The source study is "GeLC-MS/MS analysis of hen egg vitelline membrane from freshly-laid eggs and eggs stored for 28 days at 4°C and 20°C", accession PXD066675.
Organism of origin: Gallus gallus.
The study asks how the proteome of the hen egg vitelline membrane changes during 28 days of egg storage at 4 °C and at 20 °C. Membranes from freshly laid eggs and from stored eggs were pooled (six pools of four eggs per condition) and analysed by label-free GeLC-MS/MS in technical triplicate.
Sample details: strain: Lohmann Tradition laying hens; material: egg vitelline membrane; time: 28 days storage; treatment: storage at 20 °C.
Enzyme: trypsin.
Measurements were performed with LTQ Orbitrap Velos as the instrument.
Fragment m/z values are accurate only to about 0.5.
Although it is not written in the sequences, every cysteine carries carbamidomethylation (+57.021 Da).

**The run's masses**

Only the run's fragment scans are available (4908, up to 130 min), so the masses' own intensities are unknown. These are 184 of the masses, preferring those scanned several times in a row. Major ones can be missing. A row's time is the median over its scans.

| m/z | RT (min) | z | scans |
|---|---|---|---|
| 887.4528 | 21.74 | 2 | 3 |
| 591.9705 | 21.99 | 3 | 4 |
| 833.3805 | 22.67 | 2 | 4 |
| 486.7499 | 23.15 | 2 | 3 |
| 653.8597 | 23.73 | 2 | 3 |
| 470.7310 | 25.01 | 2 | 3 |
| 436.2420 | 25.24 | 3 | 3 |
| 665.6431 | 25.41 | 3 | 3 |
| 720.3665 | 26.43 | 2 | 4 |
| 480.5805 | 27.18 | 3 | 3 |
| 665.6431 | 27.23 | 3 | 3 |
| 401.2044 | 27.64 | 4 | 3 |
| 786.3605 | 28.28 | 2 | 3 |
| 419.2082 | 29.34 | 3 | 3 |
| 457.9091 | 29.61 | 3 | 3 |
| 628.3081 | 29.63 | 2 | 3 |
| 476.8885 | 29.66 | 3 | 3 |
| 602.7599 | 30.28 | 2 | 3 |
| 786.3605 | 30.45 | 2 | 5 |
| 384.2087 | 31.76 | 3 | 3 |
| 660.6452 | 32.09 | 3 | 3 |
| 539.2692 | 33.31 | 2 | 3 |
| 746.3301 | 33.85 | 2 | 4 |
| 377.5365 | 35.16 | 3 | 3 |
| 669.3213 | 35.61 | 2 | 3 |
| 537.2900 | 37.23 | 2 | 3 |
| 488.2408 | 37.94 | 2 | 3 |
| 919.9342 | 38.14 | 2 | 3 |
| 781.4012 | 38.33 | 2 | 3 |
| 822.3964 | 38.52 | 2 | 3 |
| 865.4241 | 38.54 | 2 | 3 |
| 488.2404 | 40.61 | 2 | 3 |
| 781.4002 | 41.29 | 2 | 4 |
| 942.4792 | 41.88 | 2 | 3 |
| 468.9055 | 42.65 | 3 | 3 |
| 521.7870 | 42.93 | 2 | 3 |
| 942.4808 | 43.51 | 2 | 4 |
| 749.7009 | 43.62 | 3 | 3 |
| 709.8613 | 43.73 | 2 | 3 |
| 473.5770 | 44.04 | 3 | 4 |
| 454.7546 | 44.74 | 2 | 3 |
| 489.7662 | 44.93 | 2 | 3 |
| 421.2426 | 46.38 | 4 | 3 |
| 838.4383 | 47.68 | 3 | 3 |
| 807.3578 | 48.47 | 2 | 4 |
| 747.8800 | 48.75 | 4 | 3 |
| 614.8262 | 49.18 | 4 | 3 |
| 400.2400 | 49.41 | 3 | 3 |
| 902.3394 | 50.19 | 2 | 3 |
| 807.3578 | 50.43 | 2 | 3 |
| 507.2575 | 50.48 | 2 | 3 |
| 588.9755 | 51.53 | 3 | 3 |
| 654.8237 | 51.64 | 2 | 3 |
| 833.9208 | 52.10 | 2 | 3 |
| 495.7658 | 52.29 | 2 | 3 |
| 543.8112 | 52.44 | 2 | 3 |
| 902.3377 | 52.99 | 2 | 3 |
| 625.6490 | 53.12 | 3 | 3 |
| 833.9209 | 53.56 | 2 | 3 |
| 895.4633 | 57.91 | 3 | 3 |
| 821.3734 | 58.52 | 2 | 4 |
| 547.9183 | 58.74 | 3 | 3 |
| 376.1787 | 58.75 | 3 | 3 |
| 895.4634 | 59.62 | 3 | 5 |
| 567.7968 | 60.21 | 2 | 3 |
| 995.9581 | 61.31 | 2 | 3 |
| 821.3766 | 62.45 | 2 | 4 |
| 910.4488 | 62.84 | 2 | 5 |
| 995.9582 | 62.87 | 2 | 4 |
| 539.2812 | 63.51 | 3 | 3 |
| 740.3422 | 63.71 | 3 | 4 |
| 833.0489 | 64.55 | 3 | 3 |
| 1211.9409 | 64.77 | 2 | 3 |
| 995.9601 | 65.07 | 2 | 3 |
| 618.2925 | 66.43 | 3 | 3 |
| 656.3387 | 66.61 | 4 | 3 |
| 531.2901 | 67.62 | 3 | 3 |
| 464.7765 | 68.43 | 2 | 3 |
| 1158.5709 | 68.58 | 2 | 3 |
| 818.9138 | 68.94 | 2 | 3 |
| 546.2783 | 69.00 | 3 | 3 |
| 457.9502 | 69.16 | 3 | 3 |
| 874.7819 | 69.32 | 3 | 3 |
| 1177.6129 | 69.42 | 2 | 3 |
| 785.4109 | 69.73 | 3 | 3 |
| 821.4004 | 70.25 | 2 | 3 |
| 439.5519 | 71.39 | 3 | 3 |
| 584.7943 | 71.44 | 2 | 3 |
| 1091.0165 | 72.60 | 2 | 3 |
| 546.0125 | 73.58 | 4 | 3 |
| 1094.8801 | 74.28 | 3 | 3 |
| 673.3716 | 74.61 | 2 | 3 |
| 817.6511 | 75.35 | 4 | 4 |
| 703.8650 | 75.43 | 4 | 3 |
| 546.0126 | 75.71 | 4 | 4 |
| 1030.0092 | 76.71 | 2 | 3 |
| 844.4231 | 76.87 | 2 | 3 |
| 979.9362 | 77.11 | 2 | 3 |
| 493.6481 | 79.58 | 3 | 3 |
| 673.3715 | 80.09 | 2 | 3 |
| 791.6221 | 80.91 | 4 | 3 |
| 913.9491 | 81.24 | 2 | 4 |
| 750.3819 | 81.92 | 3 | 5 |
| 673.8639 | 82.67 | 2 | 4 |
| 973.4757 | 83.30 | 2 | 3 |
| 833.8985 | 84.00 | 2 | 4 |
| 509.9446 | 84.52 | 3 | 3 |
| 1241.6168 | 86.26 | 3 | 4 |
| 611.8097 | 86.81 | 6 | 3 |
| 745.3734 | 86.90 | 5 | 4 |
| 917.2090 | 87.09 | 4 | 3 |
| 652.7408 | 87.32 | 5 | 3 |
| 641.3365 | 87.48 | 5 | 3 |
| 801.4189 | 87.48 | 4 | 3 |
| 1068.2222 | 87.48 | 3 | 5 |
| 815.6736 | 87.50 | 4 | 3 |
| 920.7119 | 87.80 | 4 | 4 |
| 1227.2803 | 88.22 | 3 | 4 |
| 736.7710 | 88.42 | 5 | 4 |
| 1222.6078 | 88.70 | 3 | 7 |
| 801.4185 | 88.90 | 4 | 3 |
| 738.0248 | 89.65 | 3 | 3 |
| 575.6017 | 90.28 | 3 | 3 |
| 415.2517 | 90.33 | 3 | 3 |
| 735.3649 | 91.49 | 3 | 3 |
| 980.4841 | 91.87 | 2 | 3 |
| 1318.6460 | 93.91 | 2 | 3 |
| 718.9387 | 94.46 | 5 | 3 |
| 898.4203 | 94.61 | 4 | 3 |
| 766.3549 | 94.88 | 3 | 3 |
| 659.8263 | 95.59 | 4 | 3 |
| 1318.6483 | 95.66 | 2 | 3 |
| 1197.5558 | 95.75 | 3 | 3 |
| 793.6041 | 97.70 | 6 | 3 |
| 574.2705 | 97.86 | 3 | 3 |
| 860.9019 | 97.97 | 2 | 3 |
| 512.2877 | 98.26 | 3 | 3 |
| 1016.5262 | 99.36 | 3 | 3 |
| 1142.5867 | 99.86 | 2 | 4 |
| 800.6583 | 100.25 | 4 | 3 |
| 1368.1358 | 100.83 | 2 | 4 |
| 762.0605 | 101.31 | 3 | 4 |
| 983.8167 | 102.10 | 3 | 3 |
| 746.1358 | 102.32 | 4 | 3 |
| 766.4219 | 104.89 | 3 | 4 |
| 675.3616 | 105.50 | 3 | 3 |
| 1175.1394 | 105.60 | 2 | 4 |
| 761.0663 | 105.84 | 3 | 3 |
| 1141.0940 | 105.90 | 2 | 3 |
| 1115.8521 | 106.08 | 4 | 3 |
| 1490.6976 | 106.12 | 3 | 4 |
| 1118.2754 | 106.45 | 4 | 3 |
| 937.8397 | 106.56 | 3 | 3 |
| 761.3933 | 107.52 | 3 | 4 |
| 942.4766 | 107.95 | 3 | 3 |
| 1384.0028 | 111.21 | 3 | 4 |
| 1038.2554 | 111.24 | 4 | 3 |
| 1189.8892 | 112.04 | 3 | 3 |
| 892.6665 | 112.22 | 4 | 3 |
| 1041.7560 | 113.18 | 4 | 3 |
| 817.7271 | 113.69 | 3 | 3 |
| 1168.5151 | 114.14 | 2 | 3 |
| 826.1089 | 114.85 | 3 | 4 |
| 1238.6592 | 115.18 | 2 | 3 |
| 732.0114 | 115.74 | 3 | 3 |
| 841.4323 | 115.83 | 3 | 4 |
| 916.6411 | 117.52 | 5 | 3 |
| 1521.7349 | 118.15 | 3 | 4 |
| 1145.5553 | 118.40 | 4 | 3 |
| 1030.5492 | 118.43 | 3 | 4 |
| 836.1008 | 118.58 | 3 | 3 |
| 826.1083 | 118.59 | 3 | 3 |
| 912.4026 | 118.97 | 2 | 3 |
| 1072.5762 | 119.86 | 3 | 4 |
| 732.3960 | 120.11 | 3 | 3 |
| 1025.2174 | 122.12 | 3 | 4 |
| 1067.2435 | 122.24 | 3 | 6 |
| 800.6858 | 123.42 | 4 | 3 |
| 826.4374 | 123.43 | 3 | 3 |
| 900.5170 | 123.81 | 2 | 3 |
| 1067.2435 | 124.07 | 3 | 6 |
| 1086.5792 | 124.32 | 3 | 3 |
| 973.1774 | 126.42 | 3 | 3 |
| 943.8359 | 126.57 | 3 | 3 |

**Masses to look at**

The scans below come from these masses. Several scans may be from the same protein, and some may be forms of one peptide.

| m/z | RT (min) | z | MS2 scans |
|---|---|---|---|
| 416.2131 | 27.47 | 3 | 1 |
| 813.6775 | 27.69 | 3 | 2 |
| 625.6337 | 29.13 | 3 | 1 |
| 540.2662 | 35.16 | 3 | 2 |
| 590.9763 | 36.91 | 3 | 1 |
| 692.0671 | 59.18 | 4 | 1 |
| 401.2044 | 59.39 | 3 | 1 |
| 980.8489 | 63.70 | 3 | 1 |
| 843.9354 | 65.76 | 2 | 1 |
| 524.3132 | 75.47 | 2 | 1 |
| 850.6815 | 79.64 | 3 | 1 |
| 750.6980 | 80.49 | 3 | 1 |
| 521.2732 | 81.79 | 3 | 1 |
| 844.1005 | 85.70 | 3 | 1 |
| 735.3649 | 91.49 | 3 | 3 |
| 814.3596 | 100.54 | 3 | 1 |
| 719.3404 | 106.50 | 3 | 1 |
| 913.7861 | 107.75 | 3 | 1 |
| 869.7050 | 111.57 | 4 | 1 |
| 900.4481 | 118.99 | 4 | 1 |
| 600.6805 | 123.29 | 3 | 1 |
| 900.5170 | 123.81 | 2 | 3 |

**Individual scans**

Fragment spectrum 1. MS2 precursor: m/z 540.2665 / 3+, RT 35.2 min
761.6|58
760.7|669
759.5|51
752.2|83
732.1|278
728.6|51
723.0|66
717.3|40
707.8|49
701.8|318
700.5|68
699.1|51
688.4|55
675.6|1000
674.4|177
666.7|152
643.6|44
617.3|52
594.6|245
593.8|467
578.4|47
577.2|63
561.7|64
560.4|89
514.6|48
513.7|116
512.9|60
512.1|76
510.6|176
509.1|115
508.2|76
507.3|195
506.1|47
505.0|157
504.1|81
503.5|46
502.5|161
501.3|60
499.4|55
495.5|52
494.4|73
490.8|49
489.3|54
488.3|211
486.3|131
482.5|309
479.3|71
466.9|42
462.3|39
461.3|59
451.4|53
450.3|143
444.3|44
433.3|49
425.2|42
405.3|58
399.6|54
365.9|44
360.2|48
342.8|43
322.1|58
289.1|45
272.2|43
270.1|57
Annotation: 425.2 (y3); 593.8 (y10^2); 675.6 (y11^2); 732.1 (y12^2); 488.3 (y12^3); 760.7 (y13^2); 507.3 (y13^3); 433.3 (b4)
Hits:
- VGLYTQCMGP[Oxidation]AHLR - unlikely
- VGLYTQCMGPAH[Oxidation]LR - unlikely
- VGLYTQCM[Oxidation]GPAHLR - unlikely
Same sequence; the site is what is uncertain.
Protein: Slit homolog 2 protein (SLIT2, A0A8V0Y6V4), if the peptide is right

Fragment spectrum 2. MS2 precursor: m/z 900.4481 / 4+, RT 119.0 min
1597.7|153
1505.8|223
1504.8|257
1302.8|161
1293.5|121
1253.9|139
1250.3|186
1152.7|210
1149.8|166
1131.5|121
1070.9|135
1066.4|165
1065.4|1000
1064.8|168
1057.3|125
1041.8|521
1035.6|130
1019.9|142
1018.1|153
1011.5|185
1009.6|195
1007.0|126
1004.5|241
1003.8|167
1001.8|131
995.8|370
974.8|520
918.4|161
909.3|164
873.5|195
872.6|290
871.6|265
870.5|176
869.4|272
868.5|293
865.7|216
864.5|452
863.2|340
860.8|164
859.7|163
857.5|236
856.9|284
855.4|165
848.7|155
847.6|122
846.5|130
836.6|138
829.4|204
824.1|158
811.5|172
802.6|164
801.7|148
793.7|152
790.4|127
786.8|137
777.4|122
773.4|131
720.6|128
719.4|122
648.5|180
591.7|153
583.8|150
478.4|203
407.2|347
Annotation: 407.2 (y3); 478.4 (y4); 591.7 (y5); 648.5 (y6); 719.4 (y7); 848.7 (y8); 995.8 (y9); 1011.5 (y20^2); 1149.8 (b10); 974.8 (b18^2); 1018.1 (b19^2); 1302.8 (b25^2); 1504.8 (b29^2); 918.4 (b17^2 or y18^2)
Hits:
- ATYLDCIKAIANNEADAISLDGGQVFEAGLAPYK - probable
Protein: a variant or close relative of Ovotransferrin (P02789)

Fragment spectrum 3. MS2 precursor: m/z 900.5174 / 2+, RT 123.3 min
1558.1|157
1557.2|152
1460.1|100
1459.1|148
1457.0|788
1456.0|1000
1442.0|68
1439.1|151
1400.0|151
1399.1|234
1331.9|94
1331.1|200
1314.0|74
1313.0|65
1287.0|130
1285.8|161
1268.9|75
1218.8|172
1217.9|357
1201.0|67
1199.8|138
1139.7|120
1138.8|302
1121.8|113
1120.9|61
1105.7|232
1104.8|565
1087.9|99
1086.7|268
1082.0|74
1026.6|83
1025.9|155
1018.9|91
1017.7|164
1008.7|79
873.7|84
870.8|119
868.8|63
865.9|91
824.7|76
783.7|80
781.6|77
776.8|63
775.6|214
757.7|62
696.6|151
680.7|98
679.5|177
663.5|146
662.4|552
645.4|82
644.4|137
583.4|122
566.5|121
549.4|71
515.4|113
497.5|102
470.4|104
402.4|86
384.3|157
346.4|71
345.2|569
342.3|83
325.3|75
Annotation: 345.2 (y3); 402.4 (y4); 515.4 (y5); 662.4 (y6); 775.6 (y7); 1017.7 (y9); 1104.8 (y10); 1217.9 (y11); 1331.1 (y12); 1459.1 (y13); 342.3 (b3); 470.4 (b4); 583.4 (b5); 696.6 (b6); 783.7 (b7); 1025.9 (b9); 1138.8 (b10); 1285.8 (b11); 1399.1 (b12); 1456.0 (b13); 1557.2 (b14); 384.3 (y4-H2O); 497.5 (y5-H2O); 644.4 (y6-H2O); 757.7 (y7-H2O); 870.8 (y8-H2O); 1086.7 (y10-H2O); 1199.8 (y11-H2O); 1313.0 (y12-H2O); 1314.0 (y12-NH3); 1442.0 (y13-NH3); 325.3 (b3-NH3); 566.5 (b5-NH3); 679.5 (b6-NH3); 1008.7 (b9-NH3); 1120.9 (b10-H2O); 1121.8 (b10-NH3); 1268.9 (b11-NH3); 663.5 (y6+i); 680.7 (b6-NH3+i); 1018.9 (y9+i); 1087.9 (y10-H2O+i); 1105.7 (y10+i); 1139.7 (b10+i); 1201.0 (y11-H2O+i); 1218.8 (y11+i); 1287.0 (b11+i); 1331.9 (y12+i); 1400.0 (b12+i); 1457.0 (b13+i); 1460.1 (y13+i); 1558.1 (b14+i)
Hits:
- NNLQLLSELLFLGTPK - confident
Protein: Slit homolog 2 protein (SLIT2, A0A8V0Y6V4)

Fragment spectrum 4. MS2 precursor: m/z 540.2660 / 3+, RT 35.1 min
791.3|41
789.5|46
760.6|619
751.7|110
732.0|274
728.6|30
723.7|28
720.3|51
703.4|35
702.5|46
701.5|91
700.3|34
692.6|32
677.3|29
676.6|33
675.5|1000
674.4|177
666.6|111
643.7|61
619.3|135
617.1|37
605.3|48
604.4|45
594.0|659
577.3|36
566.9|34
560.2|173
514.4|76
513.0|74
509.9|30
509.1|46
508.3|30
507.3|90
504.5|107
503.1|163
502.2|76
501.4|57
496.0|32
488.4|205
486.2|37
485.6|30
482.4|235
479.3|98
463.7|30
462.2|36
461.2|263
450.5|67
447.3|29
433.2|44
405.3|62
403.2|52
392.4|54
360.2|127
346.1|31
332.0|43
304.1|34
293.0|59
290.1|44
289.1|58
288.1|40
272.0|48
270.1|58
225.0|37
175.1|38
Annotation: 175.1 (y1); 594.0 (y10^2); 675.5 (y11^2); 732.0 (y12^2); 488.4 (y12^3); 760.6 (y13^2); 507.3 (y13^3); 433.2 (b4); 479.3 (y8^2 or y4-NH3); 666.6 (b12^2 or y11-H2O^2)
Hits:
- VGLYTQCM[Oxidation]GPAHLR - possible
- VGLYTQCMGP[Oxidation]AHLR - unlikely
- VGLYTQCMGPAH[Oxidation]LR - unlikely
Same sequence; the site is what is uncertain.
Protein: Slit homolog 2 protein (SLIT2, A0A8V0Y6V4), if the peptide is right

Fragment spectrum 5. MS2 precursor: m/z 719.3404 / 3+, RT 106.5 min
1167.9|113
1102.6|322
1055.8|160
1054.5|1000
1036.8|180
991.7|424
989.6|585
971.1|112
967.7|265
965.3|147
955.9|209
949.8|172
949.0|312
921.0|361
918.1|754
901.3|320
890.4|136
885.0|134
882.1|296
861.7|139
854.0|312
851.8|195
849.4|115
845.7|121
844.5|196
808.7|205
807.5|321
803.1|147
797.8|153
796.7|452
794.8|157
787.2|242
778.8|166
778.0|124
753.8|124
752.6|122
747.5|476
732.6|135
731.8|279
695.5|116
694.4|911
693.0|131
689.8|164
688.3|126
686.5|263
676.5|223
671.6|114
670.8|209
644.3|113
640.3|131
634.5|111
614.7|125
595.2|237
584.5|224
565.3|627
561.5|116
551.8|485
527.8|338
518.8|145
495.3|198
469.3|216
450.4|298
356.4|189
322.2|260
Annotation: 322.2 (y2); 450.4 (y4); 565.3 (y5); 694.4 (y6); 807.5 (y7); 1054.5 (y9); 527.8 (y9^2); 787.2 (y13^2); 901.3 (y15^2); 965.3 (y16^2); 356.4 (b3); 469.3 (b4); 747.5 (b6); 989.6 (b8); 1102.6 (b9); 551.8 (b9^2); 796.7 (b13^2); 854.0 (b14^2); 918.1 (b16^2); 991.7 (b17^2); 584.5 (y10^2 or b5); 844.5 (y14^2 or b7-NH3); 695.5 (y6+i)
Hits:
- NLQLDYNQISCIEDGAFR - confident
Protein: Slit homolog 2 protein (SLIT2, A0A8V0Y6V4)

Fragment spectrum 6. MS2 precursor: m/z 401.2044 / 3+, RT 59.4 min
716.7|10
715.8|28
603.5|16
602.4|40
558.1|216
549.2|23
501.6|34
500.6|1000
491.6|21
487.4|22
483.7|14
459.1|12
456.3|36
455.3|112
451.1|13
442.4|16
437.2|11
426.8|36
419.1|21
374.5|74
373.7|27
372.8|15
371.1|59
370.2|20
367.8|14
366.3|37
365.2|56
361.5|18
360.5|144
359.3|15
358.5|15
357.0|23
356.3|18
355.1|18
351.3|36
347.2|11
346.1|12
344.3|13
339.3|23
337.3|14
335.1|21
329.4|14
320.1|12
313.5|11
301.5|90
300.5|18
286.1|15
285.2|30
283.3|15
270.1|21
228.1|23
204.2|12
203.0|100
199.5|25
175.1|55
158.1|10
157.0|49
Annotation: 455.3 (y5); 228.1 (y5^2); 602.4 (y6); 426.8 (y8^2); 500.6 (y9^2); 558.1 (y10^2); 203.0 (b2); 487.4 (b4); 374.5 (b6^2); 456.3 (y5+i); 603.5 (y6+i)
Hits:
- SDFHLFGPPGK - confident
Protein: Ovotransferrin (P02789)

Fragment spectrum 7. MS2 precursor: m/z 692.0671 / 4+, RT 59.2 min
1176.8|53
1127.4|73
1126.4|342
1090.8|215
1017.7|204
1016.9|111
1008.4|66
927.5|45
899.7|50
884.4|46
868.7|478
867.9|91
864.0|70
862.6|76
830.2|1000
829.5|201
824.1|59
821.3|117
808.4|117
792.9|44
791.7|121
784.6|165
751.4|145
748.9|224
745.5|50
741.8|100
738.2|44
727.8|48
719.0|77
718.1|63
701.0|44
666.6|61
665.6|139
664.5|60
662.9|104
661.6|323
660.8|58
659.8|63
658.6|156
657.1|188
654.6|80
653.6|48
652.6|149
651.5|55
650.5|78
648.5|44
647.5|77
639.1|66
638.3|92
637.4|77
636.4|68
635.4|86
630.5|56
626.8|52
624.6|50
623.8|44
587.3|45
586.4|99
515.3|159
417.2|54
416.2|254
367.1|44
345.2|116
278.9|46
Annotation: 345.2 (y3); 416.2 (y4); 515.3 (y5); 586.4 (y6); 654.6 (y12^2); 719.0 (y13^2); 791.7 (y21^3); 830.2 (y22^3); 278.9 (b2); 738.2 (b6); 665.6 (b11^2); 1016.9 (b17^2); 1090.8 (b18^2); 1126.4 (b19^2); 417.2 (y4+i); 587.3 (y6+i)
Hits:
- YDDESQCSKTDERPASYFAVAVAR - confident
Protein: Ovotransferrin (P02789)

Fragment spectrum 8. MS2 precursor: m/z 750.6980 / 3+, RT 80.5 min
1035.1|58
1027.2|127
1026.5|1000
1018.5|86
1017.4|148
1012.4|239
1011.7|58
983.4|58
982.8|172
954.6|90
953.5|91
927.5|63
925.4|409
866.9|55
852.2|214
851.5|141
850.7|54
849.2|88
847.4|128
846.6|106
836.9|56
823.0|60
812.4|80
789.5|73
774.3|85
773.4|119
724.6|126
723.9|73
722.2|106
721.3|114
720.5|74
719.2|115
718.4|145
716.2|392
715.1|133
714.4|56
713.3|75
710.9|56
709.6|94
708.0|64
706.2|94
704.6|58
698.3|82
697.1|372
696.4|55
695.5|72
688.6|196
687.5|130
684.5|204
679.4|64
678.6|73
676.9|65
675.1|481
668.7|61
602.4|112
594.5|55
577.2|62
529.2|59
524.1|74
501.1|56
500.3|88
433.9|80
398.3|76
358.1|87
Annotation: 715.1 (y7); 358.1 (y7^2); 852.2 (y8); 500.3 (y9^2); 716.2 (y13^2); 773.4 (y14^2); 823.0 (y15^2); 851.5 (y16^2); 925.4 (y17^2); 982.8 (y18^2); 1026.5 (y19^2); 684.5 (y19^3); 697.1 (y7-H2O); 698.3 (y7-H2O+i)
Hits:
- AQSDFGVDTKSDFHLFGPPGK - confident
Protein: Ovotransferrin (P02789)

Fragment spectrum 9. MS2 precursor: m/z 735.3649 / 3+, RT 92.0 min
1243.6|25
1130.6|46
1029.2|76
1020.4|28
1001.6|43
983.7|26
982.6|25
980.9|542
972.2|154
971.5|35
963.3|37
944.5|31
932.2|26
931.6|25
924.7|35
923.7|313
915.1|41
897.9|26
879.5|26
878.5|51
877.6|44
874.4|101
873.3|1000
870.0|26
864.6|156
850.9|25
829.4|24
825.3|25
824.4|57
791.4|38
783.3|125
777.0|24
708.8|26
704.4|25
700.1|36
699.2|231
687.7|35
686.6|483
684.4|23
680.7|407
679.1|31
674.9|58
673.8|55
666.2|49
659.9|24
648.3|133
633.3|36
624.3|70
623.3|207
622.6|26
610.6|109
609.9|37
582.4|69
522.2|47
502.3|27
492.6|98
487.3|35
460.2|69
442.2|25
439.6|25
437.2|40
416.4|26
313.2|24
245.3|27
Annotation: 522.2 (y4); 623.3 (y5); 1001.6 (y8); 1130.6 (y9); 1243.6 (y10); 679.1 (y11^2); 824.4 (y13^2); 923.7 (y15^2); 980.9 (y16^2); 686.6 (y17^3); 245.3 (b2); 460.2 (b4); 791.4 (b13^2); 972.2 (y16-NH3^2); 442.2 (b4-H2O); 944.5 (b8-NH3); 648.3 (y16-H2O^3 or y16-NH3^3); 873.3 (y7 or y14^2); 624.3 (y5+i)
Hits:
- FPNTPYQLLEQHITCNTK - confident
Protein: VWFD domain-containing protein (MUC5ACL, A0A8V0ZNE4)

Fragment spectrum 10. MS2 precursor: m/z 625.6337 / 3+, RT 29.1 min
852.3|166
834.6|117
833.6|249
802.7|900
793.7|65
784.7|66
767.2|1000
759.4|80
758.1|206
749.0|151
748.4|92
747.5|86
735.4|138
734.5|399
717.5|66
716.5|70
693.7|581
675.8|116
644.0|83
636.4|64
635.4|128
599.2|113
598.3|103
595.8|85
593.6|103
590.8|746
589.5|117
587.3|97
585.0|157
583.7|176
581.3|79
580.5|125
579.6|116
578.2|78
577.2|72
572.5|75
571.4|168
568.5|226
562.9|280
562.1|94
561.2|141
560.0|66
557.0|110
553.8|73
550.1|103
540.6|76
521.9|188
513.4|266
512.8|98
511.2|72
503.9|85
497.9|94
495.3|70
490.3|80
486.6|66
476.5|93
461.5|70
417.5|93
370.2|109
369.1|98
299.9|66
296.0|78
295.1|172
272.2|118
Annotation: 476.5 (y5); 734.5 (y7); 833.6 (y8); 417.5 (y8^2); 644.0 (y12^2); 693.7 (y13^2); 767.2 (y14^2); 802.7 (y15^2); 852.3 (y16^2); 272.2 (b3); 490.3 (b5); 589.5 (b6); 521.9 (b10^2); 716.5 (y7-H2O); 735.4 (y7+i); 834.6 (y8+i)
Hits:
- GDVAFVQHSTVEENTGGK - confident
Protein: a variant or close relative of Ovotransferrin (P02789)

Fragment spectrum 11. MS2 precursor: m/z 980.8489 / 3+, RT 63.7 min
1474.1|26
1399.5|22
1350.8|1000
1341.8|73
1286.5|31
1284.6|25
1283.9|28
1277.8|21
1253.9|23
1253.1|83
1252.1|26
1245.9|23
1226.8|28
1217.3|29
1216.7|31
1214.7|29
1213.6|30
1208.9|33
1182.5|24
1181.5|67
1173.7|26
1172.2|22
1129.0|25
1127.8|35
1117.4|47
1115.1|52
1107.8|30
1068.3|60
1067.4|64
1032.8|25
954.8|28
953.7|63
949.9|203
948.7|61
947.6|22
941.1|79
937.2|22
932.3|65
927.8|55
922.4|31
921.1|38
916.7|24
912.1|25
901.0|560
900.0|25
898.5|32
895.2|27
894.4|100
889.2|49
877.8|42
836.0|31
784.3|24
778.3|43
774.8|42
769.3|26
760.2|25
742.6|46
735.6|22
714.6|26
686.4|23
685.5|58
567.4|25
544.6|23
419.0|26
Annotation: 714.6 (y7); 1127.8 (y10); 921.1 (y17^2); 1216.7 (y22^2); 894.4 (y25-H2O^3)
Hits:
- LKPVAAEVYEHTEGSTTSYYAVAVVKK - probable
Protein: a variant or close relative of Ovotransferrin (P02789)

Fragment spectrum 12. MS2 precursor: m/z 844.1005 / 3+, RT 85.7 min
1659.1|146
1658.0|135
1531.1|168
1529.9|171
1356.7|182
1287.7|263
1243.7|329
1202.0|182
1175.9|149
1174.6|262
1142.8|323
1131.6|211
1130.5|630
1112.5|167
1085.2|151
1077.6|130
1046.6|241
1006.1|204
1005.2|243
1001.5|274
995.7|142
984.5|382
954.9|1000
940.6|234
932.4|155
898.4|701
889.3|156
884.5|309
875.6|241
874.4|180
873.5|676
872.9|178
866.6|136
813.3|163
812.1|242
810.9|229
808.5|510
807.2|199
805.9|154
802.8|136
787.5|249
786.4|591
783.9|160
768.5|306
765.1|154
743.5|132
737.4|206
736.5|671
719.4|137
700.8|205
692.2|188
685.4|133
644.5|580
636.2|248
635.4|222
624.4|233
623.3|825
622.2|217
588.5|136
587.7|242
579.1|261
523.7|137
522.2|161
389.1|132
Compared with scan 9, this peptide measures about 326.21 Da heavier. The peaks in common include that scan's y4, y5, y8, y9 and y10. Moved by the same mass, divided by the ion's charge: that scan's b4 to 786.4 (b7 here), b13^2 to 954.9 (b16^2 here).
Annotation: 522.2 (y4); 623.3 (y5); 736.5 (y6); 873.5 (y7); 1001.5 (y8); 1130.5 (y9); 1243.7 (y10); 622.2 (y10^2); 1356.7 (y11); 872.9 (y14^2); 685.4 (b6); 786.4 (b7); 1046.6 (b9); 523.7 (b9^2); 1174.6 (b10); 587.7 (b10^2); 1287.7 (b11); 644.5 (b11^2); 700.8 (b12^2); 1529.9 (b13); 1658.0 (b14); 898.4 (b15^2); 954.9 (b16^2); 1005.2 (b17^2); 1085.2 (b18^2); 719.4 (y6-NH3); 984.5 (y8-NH3); 1112.5 (y9-H2O); 768.5 (b7-H2O); 866.6 (b8-NH3); 579.1 (b10-H2O^2); 635.4 (b11-H2O^2); 624.4 (y5+i); 737.4 (y6+i); 787.5 (b7+i); 874.4 (y7+i); 1131.6 (y9+i); 1531.1 (b13+i); 1659.1 (b14+i)
Hits:
- AVRFPNTPYQLLEQHITCNTK - confident
Protein: VWFD domain-containing protein (MUC5ACL, A0A8V0ZNE4)

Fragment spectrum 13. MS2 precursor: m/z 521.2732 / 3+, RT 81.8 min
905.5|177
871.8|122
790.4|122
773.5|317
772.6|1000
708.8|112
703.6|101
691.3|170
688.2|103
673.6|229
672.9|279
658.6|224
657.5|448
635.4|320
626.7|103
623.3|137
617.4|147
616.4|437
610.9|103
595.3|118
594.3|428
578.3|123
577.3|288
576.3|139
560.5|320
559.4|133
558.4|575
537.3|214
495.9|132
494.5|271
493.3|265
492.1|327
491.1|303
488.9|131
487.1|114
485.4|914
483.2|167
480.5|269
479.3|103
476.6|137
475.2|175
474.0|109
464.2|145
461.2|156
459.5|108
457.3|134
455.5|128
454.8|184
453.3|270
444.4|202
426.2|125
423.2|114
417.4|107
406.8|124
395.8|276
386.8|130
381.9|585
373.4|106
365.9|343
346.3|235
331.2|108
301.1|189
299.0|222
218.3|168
Annotation: 218.3 (y2); 331.2 (y3); 444.4 (y4); 558.4 (y5); 772.6 (y7); 537.3 (b4); 594.3 (b5); 691.3 (b6); 790.4 (b7); 395.8 (b7^2); 905.5 (b8); 453.3 (b8^2); 616.4 (b11^2); 672.9 (b12^2); 386.8 (y7^2 or b7-H2O^2); 577.3 (b5-NH3 or y11^2); 657.5 (y6 or y12^2); 559.4 (y5+i); 595.3 (b5+i); 773.5 (y7+i)
Hits:
- FTCQGPVDVNILAK - confident
Protein: Slit homolog 2 protein (SLIT2, A0A8V0Y6V4)

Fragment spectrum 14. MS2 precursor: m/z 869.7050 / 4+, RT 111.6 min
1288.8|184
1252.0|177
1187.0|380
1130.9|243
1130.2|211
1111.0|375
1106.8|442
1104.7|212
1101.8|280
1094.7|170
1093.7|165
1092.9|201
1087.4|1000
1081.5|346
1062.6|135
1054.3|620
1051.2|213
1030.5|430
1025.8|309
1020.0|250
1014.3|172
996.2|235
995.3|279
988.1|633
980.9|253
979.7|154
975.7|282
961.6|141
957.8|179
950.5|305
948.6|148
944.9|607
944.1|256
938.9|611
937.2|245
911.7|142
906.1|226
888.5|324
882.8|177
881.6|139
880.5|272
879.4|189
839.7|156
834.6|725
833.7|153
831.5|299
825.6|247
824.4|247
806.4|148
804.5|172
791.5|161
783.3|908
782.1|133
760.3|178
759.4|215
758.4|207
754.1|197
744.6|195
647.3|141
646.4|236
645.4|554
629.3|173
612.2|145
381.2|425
Annotation: 645.4 (y6); 744.6 (y7); 831.5 (y8); 888.5 (y9); 975.7 (y10); 1104.7 (y11); 1025.8 (y29^3); 1106.8 (y31^3); 629.3 (b6); 944.1 (b18^2); 1101.8 (b20^2); 1130.2 (b21^2); 1187.0 (b22^2); 834.6 (b23^3); 882.8 (b25^3); 944.9 (b27^3); 1030.5 (b29^3); 1054.3 (b30^3); 1111.0 (b32^3); 879.4 (b9-NH3 or b17^2); 646.4 (y6+i)
Hits:
- SAGWNIPIGTLLHRGAIEWEGIESGSVEQAVAK - possible
- SAGWNIPIGTLIHRGAIEWEGIESGSVEQAVAK - possible
The sequence fits with Ile and with Leu.
Protein: Ovotransferrin (P02789)

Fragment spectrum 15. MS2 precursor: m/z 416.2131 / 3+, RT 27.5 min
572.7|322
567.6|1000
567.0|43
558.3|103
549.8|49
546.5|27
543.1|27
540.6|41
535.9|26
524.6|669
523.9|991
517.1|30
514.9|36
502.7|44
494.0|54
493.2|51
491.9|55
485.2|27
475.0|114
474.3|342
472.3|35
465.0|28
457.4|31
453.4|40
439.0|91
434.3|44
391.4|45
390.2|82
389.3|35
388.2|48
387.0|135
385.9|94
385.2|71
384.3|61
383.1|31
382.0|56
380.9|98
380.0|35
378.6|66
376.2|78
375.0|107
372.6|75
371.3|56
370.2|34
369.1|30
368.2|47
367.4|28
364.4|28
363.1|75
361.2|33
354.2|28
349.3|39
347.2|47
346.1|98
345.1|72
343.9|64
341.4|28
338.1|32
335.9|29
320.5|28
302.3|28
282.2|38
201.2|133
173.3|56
Annotation: nothing assigned
Hits: none found

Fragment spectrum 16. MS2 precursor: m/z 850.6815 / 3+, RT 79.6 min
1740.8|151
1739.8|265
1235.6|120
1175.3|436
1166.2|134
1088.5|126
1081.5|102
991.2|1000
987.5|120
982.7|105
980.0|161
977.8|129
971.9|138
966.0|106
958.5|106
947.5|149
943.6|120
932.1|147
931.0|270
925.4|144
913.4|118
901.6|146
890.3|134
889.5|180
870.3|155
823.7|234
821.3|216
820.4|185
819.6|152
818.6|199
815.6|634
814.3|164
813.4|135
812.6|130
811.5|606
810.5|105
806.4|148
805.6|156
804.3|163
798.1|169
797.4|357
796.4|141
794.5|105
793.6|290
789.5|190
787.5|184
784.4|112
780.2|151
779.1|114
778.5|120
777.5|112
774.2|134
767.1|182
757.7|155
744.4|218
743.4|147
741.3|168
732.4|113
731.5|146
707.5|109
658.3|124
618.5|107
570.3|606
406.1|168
Annotation: 570.3 (y5); 811.5 (y8); 658.3 (y13^2); 813.4 (y15^2); 796.4 (b7); 925.4 (b8); 1088.5 (b9); 1235.6 (b10); 1739.8 (b15); 870.3 (b15^2); 947.5 (b17^2); 991.2 (b18^2); 812.6 (y8+i); 1740.8 (b15+i)
Hits:
- TGTCNFDEYFSEGCAPGSPPNSR - probable
Protein: Ovotransferrin (P02789)

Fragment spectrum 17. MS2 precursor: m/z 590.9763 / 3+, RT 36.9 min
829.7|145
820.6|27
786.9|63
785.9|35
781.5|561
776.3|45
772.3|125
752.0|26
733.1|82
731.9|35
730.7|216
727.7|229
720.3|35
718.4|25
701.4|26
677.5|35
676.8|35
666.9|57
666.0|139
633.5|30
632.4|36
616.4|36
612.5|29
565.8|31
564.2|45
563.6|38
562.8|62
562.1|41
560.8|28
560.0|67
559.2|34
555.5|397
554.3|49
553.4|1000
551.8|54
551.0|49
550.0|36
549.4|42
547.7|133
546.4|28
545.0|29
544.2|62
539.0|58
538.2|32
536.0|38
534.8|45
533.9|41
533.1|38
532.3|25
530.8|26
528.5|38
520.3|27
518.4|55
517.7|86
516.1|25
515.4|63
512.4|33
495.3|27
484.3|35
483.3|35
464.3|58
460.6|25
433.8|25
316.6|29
Annotation: 464.3 (y4); 632.4 (y6); 666.0 (y12^2); 730.7 (y13^2); 829.7 (y15^2); 553.4 (y15^3); 772.3 (y14-H2O^2 or y14-NH3^2)
Hits:
- LPTEVRP[Oxidation]GLCPATSTR - possible
Protein: WAP four-disulfide core domain 2 (WFDC2, A0A8V0YTD7), if the peptide is right

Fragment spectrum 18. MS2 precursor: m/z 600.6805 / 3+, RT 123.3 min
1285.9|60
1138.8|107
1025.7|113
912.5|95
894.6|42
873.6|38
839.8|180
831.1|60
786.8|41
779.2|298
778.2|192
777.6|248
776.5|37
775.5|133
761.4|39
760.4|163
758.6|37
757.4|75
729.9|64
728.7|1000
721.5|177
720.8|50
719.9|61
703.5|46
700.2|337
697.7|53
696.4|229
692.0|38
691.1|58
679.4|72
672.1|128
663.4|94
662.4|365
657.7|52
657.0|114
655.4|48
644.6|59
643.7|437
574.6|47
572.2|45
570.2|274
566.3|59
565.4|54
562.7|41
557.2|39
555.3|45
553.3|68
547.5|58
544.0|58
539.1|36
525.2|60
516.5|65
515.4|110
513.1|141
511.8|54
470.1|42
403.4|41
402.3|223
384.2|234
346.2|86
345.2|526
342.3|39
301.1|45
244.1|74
Same neutral mass as scan 3, in a different charge state and at about the same time. Recurring here: scan 3's b6, b9, b10, y3, y4, y5, y6 and y7.
Annotation: 244.1 (y2); 345.2 (y3); 402.3 (y4); 515.4 (y5); 662.4 (y6); 775.5 (y7); 342.3 (b3); 470.1 (b4); 696.4 (b6); 912.5 (b8); 1025.7 (b9); 513.1 (b9^2); 1138.8 (b10); 570.2 (b10^2); 643.7 (b11^2); 700.2 (b12^2); 728.7 (b13^2); 779.2 (b14^2); 384.2 (y4-H2O); 657.0 (y12-H2O^2); 777.6 (y14-H2O^2); 565.4 (b5-H2O); 566.3 (b5-NH3); 679.4 (b6-NH3); 894.6 (b8-H2O); 403.4 (y4+i); 663.4 (y6+i); 776.5 (y7+i)
Hits:
- NNLQLLSELLFLGTPK - confident
Protein: Slit homolog 2 protein (SLIT2, A0A8V0Y6V4)

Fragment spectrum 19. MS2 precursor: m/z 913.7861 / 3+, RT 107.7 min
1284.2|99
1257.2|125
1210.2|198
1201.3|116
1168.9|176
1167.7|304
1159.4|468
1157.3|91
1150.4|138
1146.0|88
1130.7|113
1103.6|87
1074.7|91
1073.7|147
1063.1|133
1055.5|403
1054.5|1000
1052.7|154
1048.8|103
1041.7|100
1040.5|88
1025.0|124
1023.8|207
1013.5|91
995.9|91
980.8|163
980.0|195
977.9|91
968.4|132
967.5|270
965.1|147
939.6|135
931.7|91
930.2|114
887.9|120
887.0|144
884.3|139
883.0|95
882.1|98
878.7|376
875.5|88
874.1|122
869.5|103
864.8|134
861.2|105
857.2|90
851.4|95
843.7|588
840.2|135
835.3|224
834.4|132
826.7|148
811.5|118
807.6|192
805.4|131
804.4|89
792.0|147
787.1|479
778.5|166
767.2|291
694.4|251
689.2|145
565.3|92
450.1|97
Compared with scan 5, the neutral mass is about 583.34 Da heavier. The peaks in common include scan 5's y4, y5, y6, y7, y9 and y16^2. Shifted by that mass, divided by the ion's charge: scan 5's b3 to 939.6 (b9 here), b4 to 1052.7 (b10 here), b9^2 to 843.7 (b15^2 here).
Annotation: 450.1 (y4); 565.3 (y5); 694.4 (y6); 807.6 (y7); 967.5 (y8); 1054.5 (y9); 1167.7 (y10); 965.1 (y16^2); 811.5 (b8); 939.6 (b9); 1052.7 (b10); 843.7 (b15^2); 887.0 (b16^2); 1023.8 (b18^2); 787.1 (y13^2 or b14^2); 968.4 (y8+i); 1055.5 (y9+i)
Hits:
- GAVDIKNLQLDYNQISCIEDGAFR - probable
Protein: Slit homolog 2 protein (SLIT2, A0A8V0Y6V4)

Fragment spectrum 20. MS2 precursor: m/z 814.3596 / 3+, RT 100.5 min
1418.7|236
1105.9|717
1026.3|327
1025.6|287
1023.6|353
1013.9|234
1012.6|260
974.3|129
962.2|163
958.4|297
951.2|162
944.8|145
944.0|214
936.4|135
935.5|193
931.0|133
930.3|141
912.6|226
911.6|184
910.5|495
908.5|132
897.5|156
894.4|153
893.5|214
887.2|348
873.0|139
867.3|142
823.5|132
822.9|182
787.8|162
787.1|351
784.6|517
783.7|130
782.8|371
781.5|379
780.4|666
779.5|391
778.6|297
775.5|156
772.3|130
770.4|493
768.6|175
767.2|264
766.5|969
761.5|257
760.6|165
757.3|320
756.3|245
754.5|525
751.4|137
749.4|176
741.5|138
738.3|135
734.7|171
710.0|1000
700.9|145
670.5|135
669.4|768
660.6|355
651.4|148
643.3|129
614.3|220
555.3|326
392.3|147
Annotation: 392.3 (y3); 555.3 (y4); 669.4 (y5); 910.5 (y7); 1023.6 (y8); 643.3 (y10^2); 787.8 (y12^2); 867.3 (b7); 660.6 (b10^2); 1418.7 (b11); 710.0 (b11^2); 766.5 (b12^2); 822.9 (b13^2); 887.2 (b14^2); 944.0 (b15^2); 1025.6 (b16^2); 1105.9 (b17^2); 893.5 (y7-NH3); 700.9 (b11-H2O^2); 651.4 (y5-H2O or b10-H2O^2); 670.5 (y5+i); 894.4 (y7-NH3+i); 911.6 (y7+i)
Hits:
- RFDFEGDCEYVLIQNYCGR - confident
Protein: VWFD domain-containing protein (MUC5ACL, A0A8V0ZNE4)

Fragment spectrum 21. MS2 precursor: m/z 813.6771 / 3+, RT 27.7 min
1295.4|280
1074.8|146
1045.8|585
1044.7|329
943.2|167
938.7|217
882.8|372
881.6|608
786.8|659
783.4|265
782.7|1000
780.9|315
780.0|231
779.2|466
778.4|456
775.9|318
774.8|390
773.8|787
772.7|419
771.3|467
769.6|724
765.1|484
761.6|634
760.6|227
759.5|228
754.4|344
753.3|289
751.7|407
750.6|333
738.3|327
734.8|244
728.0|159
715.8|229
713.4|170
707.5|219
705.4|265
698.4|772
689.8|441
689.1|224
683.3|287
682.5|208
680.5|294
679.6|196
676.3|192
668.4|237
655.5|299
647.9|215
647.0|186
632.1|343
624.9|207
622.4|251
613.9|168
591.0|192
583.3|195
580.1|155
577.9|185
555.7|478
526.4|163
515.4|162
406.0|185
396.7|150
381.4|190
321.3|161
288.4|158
Annotation: 321.3 (y3); 555.7 (y5); 713.4 (y7); 406.0 (y8^2); 881.6 (y9); 1044.7 (y10); 647.9 (b10^2); 698.4 (b11^2 or b5-NH3); 943.2 (y17^2 or b16^2); 882.8 (y9+i)
Hits:
- KECHCTYEGETYAPGTSFSSK - probable
Protein: VWFD domain-containing protein (MUC5ACL, A0A8V0ZNE4)

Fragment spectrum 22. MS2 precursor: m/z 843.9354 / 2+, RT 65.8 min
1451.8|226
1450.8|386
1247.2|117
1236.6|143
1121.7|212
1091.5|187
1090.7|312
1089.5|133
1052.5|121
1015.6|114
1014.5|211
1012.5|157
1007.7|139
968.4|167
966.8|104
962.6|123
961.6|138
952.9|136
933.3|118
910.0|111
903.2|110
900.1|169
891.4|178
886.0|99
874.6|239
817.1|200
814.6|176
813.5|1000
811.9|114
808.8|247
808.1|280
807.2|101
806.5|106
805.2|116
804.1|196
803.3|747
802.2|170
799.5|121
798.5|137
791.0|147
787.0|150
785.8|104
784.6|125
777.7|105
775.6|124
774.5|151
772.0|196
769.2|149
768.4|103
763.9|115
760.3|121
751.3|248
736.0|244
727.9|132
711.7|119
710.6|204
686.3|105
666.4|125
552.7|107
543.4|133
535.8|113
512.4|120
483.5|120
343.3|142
Annotation: 777.7 (y6); 874.6 (y7); 961.6 (y8); 1121.7 (y9); 1236.6 (y10); 1450.8 (y12); 813.5 (b7); 483.5 (y4-H2O); 814.6 (b7+i); 1451.8 (y12+i)
Hits:
- HVTIDCSPYLQVVR - confident
Protein: Ovoinhibitor (SPINK5, P10184)

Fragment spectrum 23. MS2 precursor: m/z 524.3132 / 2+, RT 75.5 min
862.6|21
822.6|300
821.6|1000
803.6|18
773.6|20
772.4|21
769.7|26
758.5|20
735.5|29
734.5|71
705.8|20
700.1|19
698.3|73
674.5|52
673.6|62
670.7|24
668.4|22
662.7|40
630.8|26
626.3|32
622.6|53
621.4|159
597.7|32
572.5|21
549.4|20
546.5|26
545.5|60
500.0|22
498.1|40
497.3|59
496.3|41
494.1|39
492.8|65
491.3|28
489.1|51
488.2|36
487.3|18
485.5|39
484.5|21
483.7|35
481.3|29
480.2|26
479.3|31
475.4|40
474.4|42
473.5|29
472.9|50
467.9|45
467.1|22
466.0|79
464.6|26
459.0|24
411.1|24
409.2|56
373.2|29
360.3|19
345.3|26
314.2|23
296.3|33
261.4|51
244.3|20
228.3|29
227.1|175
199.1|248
Annotation: 261.4 (y2); 360.3 (y3); 621.4 (y5); 734.5 (y6); 821.6 (y7); 227.1 (b2); 296.3 (b3-H2O); 199.1 (a2); 622.6 (y5+i); 735.5 (y6+i); 822.6 (y7+i)
Hits:
- LISINFVNK - confident
Protein: Slit homolog 2 protein (SLIT2, A0A8V0Y6V4)

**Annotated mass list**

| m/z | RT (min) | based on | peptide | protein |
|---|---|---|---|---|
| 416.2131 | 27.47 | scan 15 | no label | - |
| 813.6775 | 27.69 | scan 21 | KECHCTYEGETYAPGTSFSSK | MUC5ACL |
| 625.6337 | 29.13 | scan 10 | GDVAFVQHSTVEENTGGK | a variant or close relative of Ovotransferrin (P02789) |
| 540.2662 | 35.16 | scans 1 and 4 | VGLYTQCM[Oxidation]GPAHLR (uncertain) | SLIT2, if the peptide is right |
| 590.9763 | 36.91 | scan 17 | LPTEVRP[Oxidation]GLCPATSTR (only a guess) | WFDC2, if the peptide is right |
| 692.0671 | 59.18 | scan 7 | YDDESQCSKTDERPASYFAVAVAR | Ovotransferrin (P02789) |
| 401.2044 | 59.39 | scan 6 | SDFHLFGPPGK | Ovotransferrin (P02789) |
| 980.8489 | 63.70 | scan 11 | LKPVAAEVYEHTEGSTTSYYAVAVVKK | a variant or close relative of Ovotransferrin (P02789) |
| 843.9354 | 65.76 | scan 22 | HVTIDCSPYLQVVR | SPINK5 |
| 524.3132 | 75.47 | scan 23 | LISINFVNK | SLIT2 |
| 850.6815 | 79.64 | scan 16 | TGTCNFDEYFSEGCAPGSPPNSR | Ovotransferrin (P02789) |
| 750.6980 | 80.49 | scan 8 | AQSDFGVDTKSDFHLFGPPGK | Ovotransferrin (P02789) |
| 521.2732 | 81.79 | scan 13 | FTCQGPVDVNILAK | SLIT2 |
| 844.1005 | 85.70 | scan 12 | AVRFPNTPYQLLEQHITCNTK | MUC5ACL |
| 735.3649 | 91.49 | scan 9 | FPNTPYQLLEQHITCNTK | MUC5ACL |
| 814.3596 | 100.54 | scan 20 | RFDFEGDCEYVLIQNYCGR | MUC5ACL |
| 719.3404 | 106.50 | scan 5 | NLQLDYNQISCIEDGAFR | SLIT2 |
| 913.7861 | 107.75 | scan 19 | GAVDIKNLQLDYNQISCIEDGAFR | SLIT2 |
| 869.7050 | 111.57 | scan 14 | SAGWNIPIGTLLHRGAIEWEGIESGSVEQAVAK (I or L uncertain) | Ovotransferrin (P02789) |
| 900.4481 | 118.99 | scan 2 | ATYLDCIKAIANNEADAISLDGGQVFEAGLAPYK | a variant or close relative of Ovotransferrin (P02789) |
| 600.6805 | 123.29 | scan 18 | NNLQLLSELLFLGTPK | SLIT2 |
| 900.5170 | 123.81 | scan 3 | NNLQLLSELLFLGTPK | SLIT2 |

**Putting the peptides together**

- Scans 2, 6, 7, 8, 10, 11, 14 and 16: 8 peptides of Ovotransferrin (P02789) or of its close relatives.
- Scans 3, 5, 13, 18, 19 and 23: 5 peptides of Slit homolog 2 protein (SLIT2, A0A8V0Y6V4). These scans cover residues 112-127, 148-171, 900-913 and 1163-1171 of its 1533 residues. Scans 1 and 4 may belong here too.
- Scans 9, 12, 20 and 21: 4 peptides of VWFD domain-containing protein (MUC5ACL, A0A8V0ZNE4). These scans cover residues 396-416, 921-939 and 1725-1745 of its 2139 residues.